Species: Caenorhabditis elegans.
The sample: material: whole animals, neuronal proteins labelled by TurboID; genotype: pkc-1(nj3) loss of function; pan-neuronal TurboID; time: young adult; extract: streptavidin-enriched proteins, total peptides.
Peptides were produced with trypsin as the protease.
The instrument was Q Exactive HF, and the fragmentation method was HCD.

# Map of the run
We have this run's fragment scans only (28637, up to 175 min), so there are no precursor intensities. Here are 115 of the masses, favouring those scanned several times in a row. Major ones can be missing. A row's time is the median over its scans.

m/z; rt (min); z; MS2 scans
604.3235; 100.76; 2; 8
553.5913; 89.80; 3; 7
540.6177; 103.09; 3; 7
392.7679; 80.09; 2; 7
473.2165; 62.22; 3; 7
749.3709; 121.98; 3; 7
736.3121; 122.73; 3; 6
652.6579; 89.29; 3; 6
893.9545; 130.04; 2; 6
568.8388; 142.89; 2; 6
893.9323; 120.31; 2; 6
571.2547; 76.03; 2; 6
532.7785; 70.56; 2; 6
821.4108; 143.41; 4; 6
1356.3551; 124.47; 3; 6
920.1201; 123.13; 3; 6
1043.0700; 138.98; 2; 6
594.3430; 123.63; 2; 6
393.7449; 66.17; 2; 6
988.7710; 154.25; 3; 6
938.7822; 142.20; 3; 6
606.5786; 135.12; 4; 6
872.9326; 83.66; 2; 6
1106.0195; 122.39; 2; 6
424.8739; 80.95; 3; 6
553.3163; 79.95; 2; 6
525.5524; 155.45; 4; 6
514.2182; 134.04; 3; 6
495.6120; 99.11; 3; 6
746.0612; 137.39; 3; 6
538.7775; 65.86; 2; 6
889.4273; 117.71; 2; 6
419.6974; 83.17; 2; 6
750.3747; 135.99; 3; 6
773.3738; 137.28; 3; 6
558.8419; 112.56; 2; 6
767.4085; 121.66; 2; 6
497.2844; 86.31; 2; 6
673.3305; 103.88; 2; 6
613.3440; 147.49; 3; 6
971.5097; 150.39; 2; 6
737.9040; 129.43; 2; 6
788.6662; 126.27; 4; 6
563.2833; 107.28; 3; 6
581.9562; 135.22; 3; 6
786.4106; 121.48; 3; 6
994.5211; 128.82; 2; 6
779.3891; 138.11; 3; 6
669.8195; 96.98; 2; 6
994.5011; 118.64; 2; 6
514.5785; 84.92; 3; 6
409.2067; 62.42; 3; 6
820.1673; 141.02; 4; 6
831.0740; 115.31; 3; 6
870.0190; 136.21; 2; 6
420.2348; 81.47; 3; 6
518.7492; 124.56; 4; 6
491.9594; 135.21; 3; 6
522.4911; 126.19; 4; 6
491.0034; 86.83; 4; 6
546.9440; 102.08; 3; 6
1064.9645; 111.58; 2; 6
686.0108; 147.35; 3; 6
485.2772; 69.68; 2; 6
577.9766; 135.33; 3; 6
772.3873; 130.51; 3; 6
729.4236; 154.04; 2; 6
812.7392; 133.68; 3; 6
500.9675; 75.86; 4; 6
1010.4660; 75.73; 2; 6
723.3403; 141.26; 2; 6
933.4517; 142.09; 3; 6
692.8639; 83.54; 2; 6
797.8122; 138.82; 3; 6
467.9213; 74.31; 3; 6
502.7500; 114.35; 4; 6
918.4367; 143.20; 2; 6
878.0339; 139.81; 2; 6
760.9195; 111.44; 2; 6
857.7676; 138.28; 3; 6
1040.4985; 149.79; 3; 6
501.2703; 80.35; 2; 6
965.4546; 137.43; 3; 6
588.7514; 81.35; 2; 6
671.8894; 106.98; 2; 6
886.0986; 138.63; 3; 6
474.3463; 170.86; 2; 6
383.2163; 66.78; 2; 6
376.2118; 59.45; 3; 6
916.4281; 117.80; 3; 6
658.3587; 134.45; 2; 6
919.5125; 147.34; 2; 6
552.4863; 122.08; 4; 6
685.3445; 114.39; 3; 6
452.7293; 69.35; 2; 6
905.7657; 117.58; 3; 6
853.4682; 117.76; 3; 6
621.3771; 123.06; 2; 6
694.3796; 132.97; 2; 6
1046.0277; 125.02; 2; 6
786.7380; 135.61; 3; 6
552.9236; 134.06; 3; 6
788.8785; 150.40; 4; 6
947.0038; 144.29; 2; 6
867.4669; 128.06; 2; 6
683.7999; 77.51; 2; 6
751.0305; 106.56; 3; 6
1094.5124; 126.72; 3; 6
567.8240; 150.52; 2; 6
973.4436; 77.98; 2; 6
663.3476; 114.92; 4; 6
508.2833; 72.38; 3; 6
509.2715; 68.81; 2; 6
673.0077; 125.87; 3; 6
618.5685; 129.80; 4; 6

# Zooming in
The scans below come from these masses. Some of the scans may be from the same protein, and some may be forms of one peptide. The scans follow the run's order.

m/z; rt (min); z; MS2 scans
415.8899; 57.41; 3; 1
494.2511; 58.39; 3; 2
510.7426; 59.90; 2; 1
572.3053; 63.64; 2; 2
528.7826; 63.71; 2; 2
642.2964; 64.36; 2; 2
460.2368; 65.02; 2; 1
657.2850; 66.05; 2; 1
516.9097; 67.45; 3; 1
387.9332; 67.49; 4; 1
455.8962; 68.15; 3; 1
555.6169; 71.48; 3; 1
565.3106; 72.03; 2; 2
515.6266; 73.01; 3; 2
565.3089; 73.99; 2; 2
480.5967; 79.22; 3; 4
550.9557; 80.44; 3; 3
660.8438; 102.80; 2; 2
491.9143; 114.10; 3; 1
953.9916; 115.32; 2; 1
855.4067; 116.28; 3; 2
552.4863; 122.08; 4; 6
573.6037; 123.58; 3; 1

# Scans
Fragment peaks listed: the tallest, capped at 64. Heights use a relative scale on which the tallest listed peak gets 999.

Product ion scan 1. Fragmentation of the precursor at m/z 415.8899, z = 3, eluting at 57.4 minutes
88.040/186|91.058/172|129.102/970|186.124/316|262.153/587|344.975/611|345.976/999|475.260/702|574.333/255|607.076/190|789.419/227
Candidates:
* NVDKSQVNVSR (90%)
Protein: Choline kinase B2 (ckb-2, P46559)
Peak assignments: {"262.153": "y2 +SR", "475.260": "y4 +NV", "574.333": "y5 +V", "789.419": "y7 +SQ", "186.124": "a2", "88.040": "Imm-D"}

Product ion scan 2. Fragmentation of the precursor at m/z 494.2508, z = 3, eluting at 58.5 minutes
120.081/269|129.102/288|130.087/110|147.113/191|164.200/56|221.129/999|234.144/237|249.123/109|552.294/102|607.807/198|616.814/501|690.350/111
Candidates:
* TFEDKRQDNLSK (90%)
Protein: Intersectin-1 (itsn-1, A0A0K3AS36)
Peak assignments: {"147.113": "y1 +K", "234.144": "y2 +S", "552.294": "y9^2+", "616.814": "y10^2+ +E", "690.350": "y11^2+ +F", "249.123": "b2 +TF", "129.102": "y1-H2O", "130.087": "y1-NH3", "607.807": "y10-H2O^2+", "221.129": "a2", "120.081": "Imm-F"}

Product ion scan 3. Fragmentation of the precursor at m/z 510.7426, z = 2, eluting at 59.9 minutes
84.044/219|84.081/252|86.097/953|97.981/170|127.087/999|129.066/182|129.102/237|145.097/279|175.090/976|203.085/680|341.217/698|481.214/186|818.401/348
Candidates:
* AMAAEAEATR (60%)
Protein: Stomatin-1 (sto-1, Q19200) (or a close relative), if the peptide is right
Peak assignments: {"818.401": "y8", "203.085": "b2 +AM", "175.090": "a2", "84.044": "Imm-E-H2O"}

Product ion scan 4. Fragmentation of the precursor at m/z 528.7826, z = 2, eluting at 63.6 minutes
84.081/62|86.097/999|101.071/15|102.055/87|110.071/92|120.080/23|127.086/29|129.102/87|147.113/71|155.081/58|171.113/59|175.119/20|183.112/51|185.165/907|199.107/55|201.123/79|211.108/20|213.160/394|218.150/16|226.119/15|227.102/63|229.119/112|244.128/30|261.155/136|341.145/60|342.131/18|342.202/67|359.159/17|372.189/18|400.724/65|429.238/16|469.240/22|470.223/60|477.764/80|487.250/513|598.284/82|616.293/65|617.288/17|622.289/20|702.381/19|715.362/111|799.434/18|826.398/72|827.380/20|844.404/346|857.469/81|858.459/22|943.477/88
Candidates:
* IVEVEPENK (99%)
Protein: peptidylprolyl isomerase (fkb-6, O45418)
Peak assignments: {"147.113": "y1 +K", "261.155": "y2 +N", "487.250": "y4 +PE", "244.128": "y4^2+", "616.293": "y5 +E", "715.362": "y6 +V", "844.404": "y7 +E", "943.477": "y8 +V", "213.160": "b2 +IV", "342.202": "b3 +E", "129.102": "y1-H2O", "372.189": "y3-H2O", "469.240": "y4-H2O", "470.223": "y4-NH3", "598.284": "y5-H2O", "826.398": "y7-H2O", "827.380": "y7-NH3", "185.165": "a2", "199.107": "internal EP-CO", "201.123": "internal VE-CO", "211.108": "internal VE-H2O", "227.102": "internal EP", "229.119": "internal VE", "341.145": "internal PEN", "84.081": "Imm-K-NH3", "86.097": "Imm-L/I", "102.055": "Imm-E"}

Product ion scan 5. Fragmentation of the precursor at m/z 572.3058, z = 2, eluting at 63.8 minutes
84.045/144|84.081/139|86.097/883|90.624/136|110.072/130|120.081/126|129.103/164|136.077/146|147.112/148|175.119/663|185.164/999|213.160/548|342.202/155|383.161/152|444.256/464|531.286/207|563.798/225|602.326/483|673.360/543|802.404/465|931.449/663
Candidates:
* VLEEAASPATR (99%)
Protein: Intersectin-1 (itsn-1, A0A0K3AS36)
Peak assignments: {"175.119": "y1 +R", "444.256": "y4 +PAT", "531.286": "y5 +S", "602.326": "y6 +A", "673.360": "y7 +A", "802.404": "y8 +E", "931.449": "y9 +E", "213.160": "b2 +VL", "342.202": "b3 +E", "185.164": "a2", "84.045": "Imm-E-H2O", "86.097": "Imm-L/I"}

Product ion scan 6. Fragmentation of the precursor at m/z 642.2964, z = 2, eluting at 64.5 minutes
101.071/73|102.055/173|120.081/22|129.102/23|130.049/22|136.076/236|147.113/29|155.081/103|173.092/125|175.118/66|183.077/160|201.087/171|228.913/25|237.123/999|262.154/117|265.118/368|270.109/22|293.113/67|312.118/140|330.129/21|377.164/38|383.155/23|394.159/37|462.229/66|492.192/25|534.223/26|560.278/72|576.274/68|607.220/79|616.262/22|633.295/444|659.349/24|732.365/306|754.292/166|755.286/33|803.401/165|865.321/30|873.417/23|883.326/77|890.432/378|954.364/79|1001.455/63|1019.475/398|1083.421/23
Candidates: none found

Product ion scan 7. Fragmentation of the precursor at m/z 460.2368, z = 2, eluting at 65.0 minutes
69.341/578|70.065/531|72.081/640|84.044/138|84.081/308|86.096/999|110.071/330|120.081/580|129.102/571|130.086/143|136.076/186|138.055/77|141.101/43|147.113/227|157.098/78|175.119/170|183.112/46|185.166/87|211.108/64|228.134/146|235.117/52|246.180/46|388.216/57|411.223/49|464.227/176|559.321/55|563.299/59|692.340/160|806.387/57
Candidates:
* LNEVMSAR (95%)
Protein: Eukaryotic translation initiation factor 3 subunit C (eif-3.C, O02328)
Peak assignments: {"175.119": "y1 +R", "464.227": "y4 +MSA", "563.299": "y5 +V", "692.340": "y6 +E", "806.387": "y7 +N", "228.134": "b2 +LN", "211.108": "b2-NH3", "72.081": "Imm-V", "84.044": "Imm-E-H2O", "86.096": "Imm-L/I"}

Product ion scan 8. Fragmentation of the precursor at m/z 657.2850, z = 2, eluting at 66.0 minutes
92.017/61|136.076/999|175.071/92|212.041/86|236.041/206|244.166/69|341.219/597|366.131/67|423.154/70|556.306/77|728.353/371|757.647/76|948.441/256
Candidates:
* SDYGYGDAGSPPK (99%)
Protein: peptidylprolyl isomerase (fkb-6, O45418)
Peak assignments: {"244.166": "y2 +PK", "341.219": "y3 +P", "556.306": "y6 +AGS", "728.353": "y8 +GD", "948.441": "y10 +GY", "366.131": "b3 +SDY", "423.154": "b4 +G", "175.071": "a2", "136.076": "Imm-Y"}

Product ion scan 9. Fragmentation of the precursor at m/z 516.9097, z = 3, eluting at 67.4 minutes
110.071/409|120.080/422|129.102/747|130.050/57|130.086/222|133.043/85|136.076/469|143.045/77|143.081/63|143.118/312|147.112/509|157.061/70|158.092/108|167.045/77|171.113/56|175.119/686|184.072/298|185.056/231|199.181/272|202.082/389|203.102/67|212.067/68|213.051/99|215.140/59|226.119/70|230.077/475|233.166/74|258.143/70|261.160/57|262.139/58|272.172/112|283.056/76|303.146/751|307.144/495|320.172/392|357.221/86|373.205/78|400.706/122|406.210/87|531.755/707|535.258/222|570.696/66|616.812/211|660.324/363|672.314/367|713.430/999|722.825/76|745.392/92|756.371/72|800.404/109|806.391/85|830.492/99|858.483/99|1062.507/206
Candidates:
* NDSGIFDKHEVC(cam)K (99%)
Protein: Eukaryotic translation initiation factor 3 subunit C (eif-3.C, O02328)
Peak assignments: {"147.112": "y1 +K", "307.144": "y2 +C(cam)", "406.210": "y3 +V", "535.258": "y4 +E", "672.314": "y5 +H", "800.404": "y6 +K", "400.706": "y6^2+", "1062.507": "y8 +FD", "531.755": "y8^2+", "616.812": "y10^2+ +GI", "660.324": "y11^2+ +S", "230.077": "b2 +ND", "129.102": "y1-H2O", "130.086": "y1-NH3", "212.067": "b2-H2O", "213.051": "b2-NH3", "202.082": "a2", "143.118": "internal GI-CO", "171.113": "internal GI", "233.166": "internal IF-CO", "258.143": "internal SGI", "261.160": "internal IF", "110.071": "Imm-H", "120.080": "Imm-F", "133.043": "Imm-C(cam)"}

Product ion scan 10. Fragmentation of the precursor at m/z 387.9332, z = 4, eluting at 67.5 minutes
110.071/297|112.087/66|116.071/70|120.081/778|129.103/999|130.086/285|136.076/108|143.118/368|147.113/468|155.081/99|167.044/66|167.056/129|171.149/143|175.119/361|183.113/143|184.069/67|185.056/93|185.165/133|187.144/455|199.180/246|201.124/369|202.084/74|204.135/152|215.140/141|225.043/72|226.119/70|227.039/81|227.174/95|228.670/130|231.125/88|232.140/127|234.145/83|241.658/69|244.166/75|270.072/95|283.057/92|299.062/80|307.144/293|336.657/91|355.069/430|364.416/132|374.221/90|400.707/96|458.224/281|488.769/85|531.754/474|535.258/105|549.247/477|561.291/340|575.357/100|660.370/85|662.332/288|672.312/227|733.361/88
Same neutral mass as scan 9, at another charge and at about the same time. Recurring here: scan 9's y1, y2, y4, y5, y6^2+ and y8^2+.
Candidates:
* NDSGIFDKHEVC(cam)K (99%)
Protein: Eukaryotic translation initiation factor 3 subunit C (eif-3.C, O02328)
Peak assignments: {"147.113": "y1 +K", "307.144": "y2 +C(cam)", "535.258": "y4 +EV", "672.312": "y5 +H", "336.657": "y5^2+", "400.707": "y6^2+ +K", "458.224": "y7^2+ +D", "531.754": "y8^2+ +F", "129.103": "y1-H2O", "130.086": "y1-NH3", "202.084": "a2", "110.071": "Imm-H", "120.081": "Imm-F"}

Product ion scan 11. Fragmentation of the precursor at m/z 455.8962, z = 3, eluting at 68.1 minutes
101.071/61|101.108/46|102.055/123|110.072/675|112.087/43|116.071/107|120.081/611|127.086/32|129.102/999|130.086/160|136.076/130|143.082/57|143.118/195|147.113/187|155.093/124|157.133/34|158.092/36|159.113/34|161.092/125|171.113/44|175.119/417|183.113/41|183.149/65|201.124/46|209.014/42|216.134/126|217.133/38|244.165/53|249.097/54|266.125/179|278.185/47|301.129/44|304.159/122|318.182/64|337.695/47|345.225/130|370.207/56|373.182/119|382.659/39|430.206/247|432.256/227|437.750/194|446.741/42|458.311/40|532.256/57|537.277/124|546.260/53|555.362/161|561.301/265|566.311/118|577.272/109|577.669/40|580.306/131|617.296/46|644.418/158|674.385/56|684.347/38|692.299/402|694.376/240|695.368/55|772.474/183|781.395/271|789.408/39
Candidates:
* RTDGFDLEKER (99%)
Protein: Probable mitochondrial import inner membrane translocase subunit tin-44 (tin-44, O02161)
Peak assignments: {"175.119": "y1 +R", "304.159": "y2 +E", "432.256": "y3 +K", "561.301": "y4 +E", "674.385": "y5 +L", "337.695": "y5^2+", "789.408": "y6 +D", "373.182": "b3 +RTD", "430.206": "b4 +G", "577.272": "b5 +F", "692.299": "b6 +D", "158.092": "y1-NH3", "101.108": "Imm-K", "102.055": "Imm-E", "112.087": "Imm-R-NH3", "120.081": "Imm-F"}

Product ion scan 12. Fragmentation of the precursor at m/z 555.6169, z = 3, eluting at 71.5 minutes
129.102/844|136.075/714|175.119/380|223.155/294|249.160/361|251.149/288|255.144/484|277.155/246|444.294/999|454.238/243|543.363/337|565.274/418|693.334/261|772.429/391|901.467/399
Candidates:
* HIADQQAENDVAVVR (99%)
Protein: Enolase-phosphatase E1 (F58H1.3, Q21012)
Peak assignments: {"175.119": "y1 +R", "444.294": "y4 +AVV", "543.363": "y5 +V", "772.429": "y7 +ND", "901.467": "y8 +E", "251.149": "b2 +HI", "565.274": "b5 +ADQ", "693.334": "b6 +Q", "223.155": "a2"}

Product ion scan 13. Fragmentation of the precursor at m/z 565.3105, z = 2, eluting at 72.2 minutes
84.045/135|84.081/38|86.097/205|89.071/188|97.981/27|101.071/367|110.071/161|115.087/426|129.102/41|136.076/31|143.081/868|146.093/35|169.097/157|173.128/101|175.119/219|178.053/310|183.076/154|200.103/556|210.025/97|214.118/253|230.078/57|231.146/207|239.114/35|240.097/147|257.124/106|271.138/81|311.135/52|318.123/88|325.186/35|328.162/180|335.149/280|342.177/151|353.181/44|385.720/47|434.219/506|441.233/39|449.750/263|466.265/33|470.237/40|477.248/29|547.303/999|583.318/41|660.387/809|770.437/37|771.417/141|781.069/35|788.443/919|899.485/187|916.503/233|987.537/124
Candidates:
* AAAQQIIVC(cam)R (99%)
Protein: peptidylprolyl isomerase (fkb-6, O45418)
Peak assignments: {"175.119": "y1 +R", "335.149": "y2 +C(cam)", "434.219": "y3 +V", "547.303": "y4 +I", "660.387": "y5 +I", "788.443": "y6 +Q", "916.503": "y7 +Q", "987.537": "y8 +A", "143.081": "b2 +AA", "214.118": "b3 +A", "342.177": "b4 +Q", "470.237": "b5 +Q", "583.318": "b6 +I", "318.123": "y2-NH3", "771.417": "y6-NH3", "899.485": "y7-NH3", "115.087": "a2", "200.103": "internal AQ", "257.124": "internal QQ", "271.138": "internal AAQ", "328.162": "internal AQQ", "84.045": "Imm-Q-NH3", "86.097": "Imm-L/I", "101.071": "Imm-Q"}

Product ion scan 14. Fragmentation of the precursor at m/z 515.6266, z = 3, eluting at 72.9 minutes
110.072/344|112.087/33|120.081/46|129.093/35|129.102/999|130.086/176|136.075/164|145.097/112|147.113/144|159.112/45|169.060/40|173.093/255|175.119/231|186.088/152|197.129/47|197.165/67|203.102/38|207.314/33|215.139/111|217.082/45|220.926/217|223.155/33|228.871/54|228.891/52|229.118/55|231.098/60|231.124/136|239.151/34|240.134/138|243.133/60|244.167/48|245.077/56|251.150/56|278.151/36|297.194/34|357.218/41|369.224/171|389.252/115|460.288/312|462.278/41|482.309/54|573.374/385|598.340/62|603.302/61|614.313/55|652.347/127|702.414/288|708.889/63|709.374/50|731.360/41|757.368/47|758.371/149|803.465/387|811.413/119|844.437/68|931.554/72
Candidates:
* KLDEQKTELATLR (99%)
Protein: Large ribosomal subunit protein uL29 (rpl-35, P34662)
Peak assignments: {"175.119": "y1 +R", "389.252": "y3 +TL", "460.288": "y4 +A", "573.374": "y5 +L", "702.414": "y6 +E", "803.465": "y7 +T", "931.554": "y8 +K", "652.347": "y11^2+ +DEQ", "708.889": "y12^2+ +L", "357.218": "b3 +KLD", "614.313": "b5 +EQ", "112.087": "Imm-R-NH3"}

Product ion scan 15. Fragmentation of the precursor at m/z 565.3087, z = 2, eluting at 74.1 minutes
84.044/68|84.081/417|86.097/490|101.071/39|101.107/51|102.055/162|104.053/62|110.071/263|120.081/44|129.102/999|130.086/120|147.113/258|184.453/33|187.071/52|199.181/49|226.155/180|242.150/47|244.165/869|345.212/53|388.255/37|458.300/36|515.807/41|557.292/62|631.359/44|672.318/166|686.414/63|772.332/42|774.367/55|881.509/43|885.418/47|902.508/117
Candidates:
* (ac)-SGEKIDITPK (99%)
Protein: peptidylprolyl isomerase (fkb-6, O45418)
Peak assignments: {"147.113": "y1 +K", "244.165": "y2 +P", "345.212": "y3 +T", "458.300": "y4 +I", "686.414": "y6 +ID", "187.071": "b2 +(ac)-SG", "557.292": "b5 +EKI", "672.318": "b6 +D", "129.102": "y1-H2O", "130.086": "y1-NH3", "226.155": "y2-H2O", "102.055": "a1", "84.044": "Imm-E-H2O", "84.081": "Imm-K-NH3", "86.097": "Imm-L/I", "101.107": "Imm-K"}

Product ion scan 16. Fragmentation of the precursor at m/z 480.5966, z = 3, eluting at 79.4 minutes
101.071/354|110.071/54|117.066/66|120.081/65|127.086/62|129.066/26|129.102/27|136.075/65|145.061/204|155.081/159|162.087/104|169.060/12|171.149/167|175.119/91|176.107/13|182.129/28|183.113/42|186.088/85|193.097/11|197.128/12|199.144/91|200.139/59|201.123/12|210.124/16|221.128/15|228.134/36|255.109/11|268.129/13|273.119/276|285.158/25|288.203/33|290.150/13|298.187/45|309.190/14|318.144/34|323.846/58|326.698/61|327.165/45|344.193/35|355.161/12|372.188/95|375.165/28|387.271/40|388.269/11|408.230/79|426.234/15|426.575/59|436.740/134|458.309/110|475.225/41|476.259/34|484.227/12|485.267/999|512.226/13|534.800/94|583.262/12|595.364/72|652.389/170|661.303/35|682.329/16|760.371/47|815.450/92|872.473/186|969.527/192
Candidates:
* SGQVVPGYGHAVLR (99%)
Protein: Probable citrate synthase, mitochondrial (cts-1, P34575)
Peak assignments: {"175.119": "y1 +R", "288.203": "y2 +L", "387.271": "y3 +V", "458.309": "y4 +A", "595.364": "y5 +H", "298.187": "y5^2+", "652.389": "y6 +G", "326.698": "y6^2+", "815.450": "y7 +Y", "408.230": "y7^2+", "872.473": "y8 +G", "436.740": "y8^2+", "969.527": "y9 +P", "485.267": "y9^2+", "534.800": "y10^2+ +V", "145.061": "b2 +SG", "273.119": "b3 +Q", "372.188": "b4 +V", "255.109": "b3-H2O", "355.161": "b4-NH3", "117.066": "a2", "344.193": "a4", "127.086": "internal PG-CO", "155.081": "internal PG", "171.149": "internal VV-CO", "186.088": "internal GQ", "197.128": "internal VP", "199.144": "internal VV", "200.139": "internal QV-CO", "228.134": "internal QV", "285.158": "internal GQV", "318.144": "internal PGY", "375.165": "internal PGYG", "512.226": "internal PGYGH", "583.262": "internal PGYGHA", "101.071": "Imm-Q", "110.071": "Imm-H", "136.075": "Imm-Y"}

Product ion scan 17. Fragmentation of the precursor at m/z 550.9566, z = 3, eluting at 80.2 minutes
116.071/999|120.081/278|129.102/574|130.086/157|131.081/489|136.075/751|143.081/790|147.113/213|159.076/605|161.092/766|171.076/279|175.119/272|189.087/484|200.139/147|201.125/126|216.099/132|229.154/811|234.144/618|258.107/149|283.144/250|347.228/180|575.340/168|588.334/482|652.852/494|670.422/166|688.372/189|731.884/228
Candidates:
* STSAEGSTNLKEVLSK (99%)
Protein: Probable citrate synthase, mitochondrial (cts-1, P34575)
Peak assignments: {"147.113": "y1 +K", "234.144": "y2 +S", "347.228": "y3 +L", "575.340": "y5 +EV", "588.334": "y11^2+", "652.852": "y12^2+ +E", "688.372": "y13^2+ +A", "731.884": "y14^2+ +S", "189.087": "b2 +ST", "129.102": "y1-H2O", "130.086": "y1-NH3", "171.076": "b2-H2O", "258.107": "b3-H2O", "161.092": "a2", "131.081": "internal SA-CO", "159.076": "internal SA", "201.125": "internal LS", "216.099": "internal TN"}

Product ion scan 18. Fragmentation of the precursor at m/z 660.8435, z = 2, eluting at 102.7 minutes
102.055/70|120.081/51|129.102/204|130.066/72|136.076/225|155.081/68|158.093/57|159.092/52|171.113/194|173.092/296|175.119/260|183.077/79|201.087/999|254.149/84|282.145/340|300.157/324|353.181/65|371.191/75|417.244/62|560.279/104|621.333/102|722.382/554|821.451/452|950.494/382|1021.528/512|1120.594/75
Candidates:
* EAVAEVTGFIER (99%)
Protein: Intersectin-1 (itsn-1, A0A0K3AS36)
Peak assignments: {"175.119": "y1 +R", "417.244": "y3 +IE", "621.333": "y5 +GF", "722.382": "y6 +T", "821.451": "y7 +V", "950.494": "y8 +E", "1021.528": "y9 +A", "1120.594": "y10 +V", "201.087": "b2 +EA", "300.157": "b3 +V", "371.191": "b4 +A", "158.093": "y1-NH3", "183.077": "b2-H2O", "282.145": "b3-H2O", "353.181": "b4-H2O", "102.055": "a1", "173.092": "a2", "171.113": "internal AV", "120.081": "Imm-F"}

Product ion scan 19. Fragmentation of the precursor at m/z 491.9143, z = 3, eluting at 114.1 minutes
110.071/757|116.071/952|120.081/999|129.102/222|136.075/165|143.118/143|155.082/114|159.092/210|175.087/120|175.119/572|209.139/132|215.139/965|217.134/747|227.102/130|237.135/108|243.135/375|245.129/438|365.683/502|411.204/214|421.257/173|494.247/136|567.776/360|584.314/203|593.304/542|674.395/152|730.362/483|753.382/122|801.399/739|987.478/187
Candidates:
* LEPFWAHGDFVR (99%)
Protein: Acetoacetyl-CoA synthetase (sur-5, Q21166)
Peak assignments: {"175.119": "y1 +R", "421.257": "y3 +FV", "593.304": "y5 +GD", "730.362": "y6 +H", "365.683": "y6^2+", "801.399": "y7 +A", "987.478": "y8 +W", "494.247": "y8^2+", "567.776": "y9^2+ +F", "411.204": "y10^3+ +P", "243.135": "b2 +LE", "215.139": "a2", "217.134": "internal PF-CO", "227.102": "internal EP", "245.129": "internal PF", "110.071": "Imm-H", "120.081": "Imm-F", "159.092": "Imm-W"}

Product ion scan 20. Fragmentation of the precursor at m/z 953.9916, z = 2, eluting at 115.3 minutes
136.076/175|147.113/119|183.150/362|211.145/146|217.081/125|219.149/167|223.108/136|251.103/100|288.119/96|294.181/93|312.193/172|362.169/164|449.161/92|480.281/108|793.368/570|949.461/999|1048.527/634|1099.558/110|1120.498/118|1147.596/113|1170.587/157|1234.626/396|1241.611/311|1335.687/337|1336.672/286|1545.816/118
Candidates:
* VFDPITSVVGVGNATDSTK (90%)
Protein: Stomatin-1 (sto-1, Q19200)
Peak assignments: {"147.113": "y1 +K", "793.368": "y8", "949.461": "y10 +GV", "1048.527": "y11 +V", "1147.596": "y12 +V", "1234.626": "y13 +S", "1335.687": "y14 +T", "1545.816": "y16 +PI", "362.169": "b3 +VFD", "219.149": "a2", "183.150": "internal PI-CO", "211.145": "internal PI", "217.081": "internal TD", "288.119": "internal ATD", "294.181": "internal PIT-H2O", "312.193": "internal PIT"}

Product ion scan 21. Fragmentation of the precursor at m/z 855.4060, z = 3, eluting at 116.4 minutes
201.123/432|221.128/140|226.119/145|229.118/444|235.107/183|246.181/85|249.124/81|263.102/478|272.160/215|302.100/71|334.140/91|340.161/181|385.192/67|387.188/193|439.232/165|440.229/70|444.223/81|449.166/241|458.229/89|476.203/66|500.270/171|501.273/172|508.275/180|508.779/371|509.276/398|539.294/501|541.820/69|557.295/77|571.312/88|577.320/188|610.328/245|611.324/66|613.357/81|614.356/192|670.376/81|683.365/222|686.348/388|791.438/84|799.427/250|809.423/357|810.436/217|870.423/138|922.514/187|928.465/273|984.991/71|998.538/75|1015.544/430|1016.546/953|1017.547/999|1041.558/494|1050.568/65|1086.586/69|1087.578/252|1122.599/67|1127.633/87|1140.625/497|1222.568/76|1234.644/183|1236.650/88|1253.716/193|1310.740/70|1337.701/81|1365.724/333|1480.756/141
Candidates:
* FDADFGATSTADPFAQIAQAPAHSK (99%)
Protein: Intersectin-1 (itsn-1, A0A0K3AS36)
Peak assignments: {"539.294": "y5", "610.328": "y6 +A", "809.423": "y8 +AQ", "922.514": "y9 +I", "1050.568": "y10 +Q", "1365.724": "y13 +PFA", "683.365": "y13^2+", "1480.756": "y14 +D", "984.991": "y20^2+", "263.102": "b2 +FD", "334.140": "b3 +A", "449.166": "b4 +D", "235.107": "a2", "302.100": "internal DAD", "444.223": "internal PFAQ"}

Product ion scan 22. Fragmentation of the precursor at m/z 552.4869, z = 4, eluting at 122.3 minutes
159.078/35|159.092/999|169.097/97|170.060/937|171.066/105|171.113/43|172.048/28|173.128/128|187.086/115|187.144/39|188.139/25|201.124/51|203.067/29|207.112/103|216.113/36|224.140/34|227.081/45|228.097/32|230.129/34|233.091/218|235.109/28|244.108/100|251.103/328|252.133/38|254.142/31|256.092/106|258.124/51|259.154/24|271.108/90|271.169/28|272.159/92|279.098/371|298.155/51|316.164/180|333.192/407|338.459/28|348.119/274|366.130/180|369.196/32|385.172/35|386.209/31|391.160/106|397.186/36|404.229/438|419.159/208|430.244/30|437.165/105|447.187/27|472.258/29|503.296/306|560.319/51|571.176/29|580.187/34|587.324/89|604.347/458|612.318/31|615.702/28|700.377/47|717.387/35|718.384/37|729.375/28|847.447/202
Candidates: no reliable match

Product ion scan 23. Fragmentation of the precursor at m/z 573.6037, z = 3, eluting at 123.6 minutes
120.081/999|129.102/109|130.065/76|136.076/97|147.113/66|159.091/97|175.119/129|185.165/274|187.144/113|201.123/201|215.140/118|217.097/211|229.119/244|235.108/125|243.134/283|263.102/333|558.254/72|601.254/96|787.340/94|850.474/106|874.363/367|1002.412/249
Candidates:
* FDLEVLQSWC(cam)HER (99%)
Protein: Probable mitochondrial import inner membrane translocase subunit tin-44 (tin-44, O02161)
Peak assignments: {"175.119": "y1 +R", "601.254": "y4 +C(cam)HE", "787.340": "y5 +W", "874.363": "y6 +S", "1002.412": "y7 +Q", "558.254": "y8^2+ +L", "263.102": "b2 +FD", "235.108": "a2", "201.123": "internal DL-CO", "215.140": "internal LE-CO", "229.119": "internal DL", "243.134": "internal LE", "120.081": "Imm-F", "159.091": "Imm-W"}

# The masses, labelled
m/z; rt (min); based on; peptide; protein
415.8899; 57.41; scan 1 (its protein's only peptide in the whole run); NVDKSQVNVSR; ckb-2 (rests on one peptide)
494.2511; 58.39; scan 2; TFEDKRQDNLSK; itsn-1
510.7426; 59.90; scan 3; AMAAEAEATR (uncertain); sto-1 (or a close relative), if the peptide is right
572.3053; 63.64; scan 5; VLEEAASPATR; itsn-1
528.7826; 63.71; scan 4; IVEVEPENK; fkb-6
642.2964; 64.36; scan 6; unassigned; -
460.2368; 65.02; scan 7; LNEVMSAR; eif-3.C
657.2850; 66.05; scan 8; SDYGYGDAGSPPK; fkb-6
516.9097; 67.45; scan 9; NDSGIFDKHEVC(cam)K; eif-3.C
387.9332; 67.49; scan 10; NDSGIFDKHEVC(cam)K; eif-3.C
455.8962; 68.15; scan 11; RTDGFDLEKER; tin-44
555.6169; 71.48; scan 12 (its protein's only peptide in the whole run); HIADQQAENDVAVVR; F58H1.3 (rests on one peptide)
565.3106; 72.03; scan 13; AAAQQIIVC(cam)R; fkb-6
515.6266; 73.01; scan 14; KLDEQKTELATLR; rpl-35
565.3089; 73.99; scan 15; (ac)-SGEKIDITPK; fkb-6
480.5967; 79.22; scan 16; SGQVVPGYGHAVLR; cts-1
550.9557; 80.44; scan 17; STSAEGSTNLKEVLSK; cts-1
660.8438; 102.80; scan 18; EAVAEVTGFIER; itsn-1
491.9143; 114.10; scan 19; LEPFWAHGDFVR; sur-5
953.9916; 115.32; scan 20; VFDPITSVVGVGNATDSTK; sto-1
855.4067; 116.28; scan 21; FDADFGATSTADPFAQIAQAPAHSK; itsn-1
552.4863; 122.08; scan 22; unassigned; -
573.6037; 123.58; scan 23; FDLEVLQSWC(cam)HER; tin-44

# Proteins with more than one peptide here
- Scans 2, 5, 18 and 21: 4 peptides of Intersectin-1 (itsn-1, A0A0K3AS36). These scans cover residues 290-301, 442-453, 628-652 and 1021-1031 of its 1087 residues.
- Scans 4, 8, 13 and 15: 4 peptides of peptidylprolyl isomerase (fkb-6, O45418). These scans cover residues 2-11, 92-104 and 363-381 of its 431 residues.
- Scans 7, 9 and 10: 2 peptides of Eukaryotic translation initiation factor 3 subunit C (eif-3.C, O02328). These scans cover residues 308-315 and 469-481 of its 898 residues.
- Scans 11 and 23: 2 peptides of Probable mitochondrial import inner membrane translocase subunit tin-44 (tin-44, O02161). These scans cover residues 187-197 and 306-318 of its 425 residues.
- Scans 16 and 17: 2 peptides of Probable citrate synthase, mitochondrial (cts-1, P34575). These scans cover residues 26-41 and 340-353 of its 468 residues.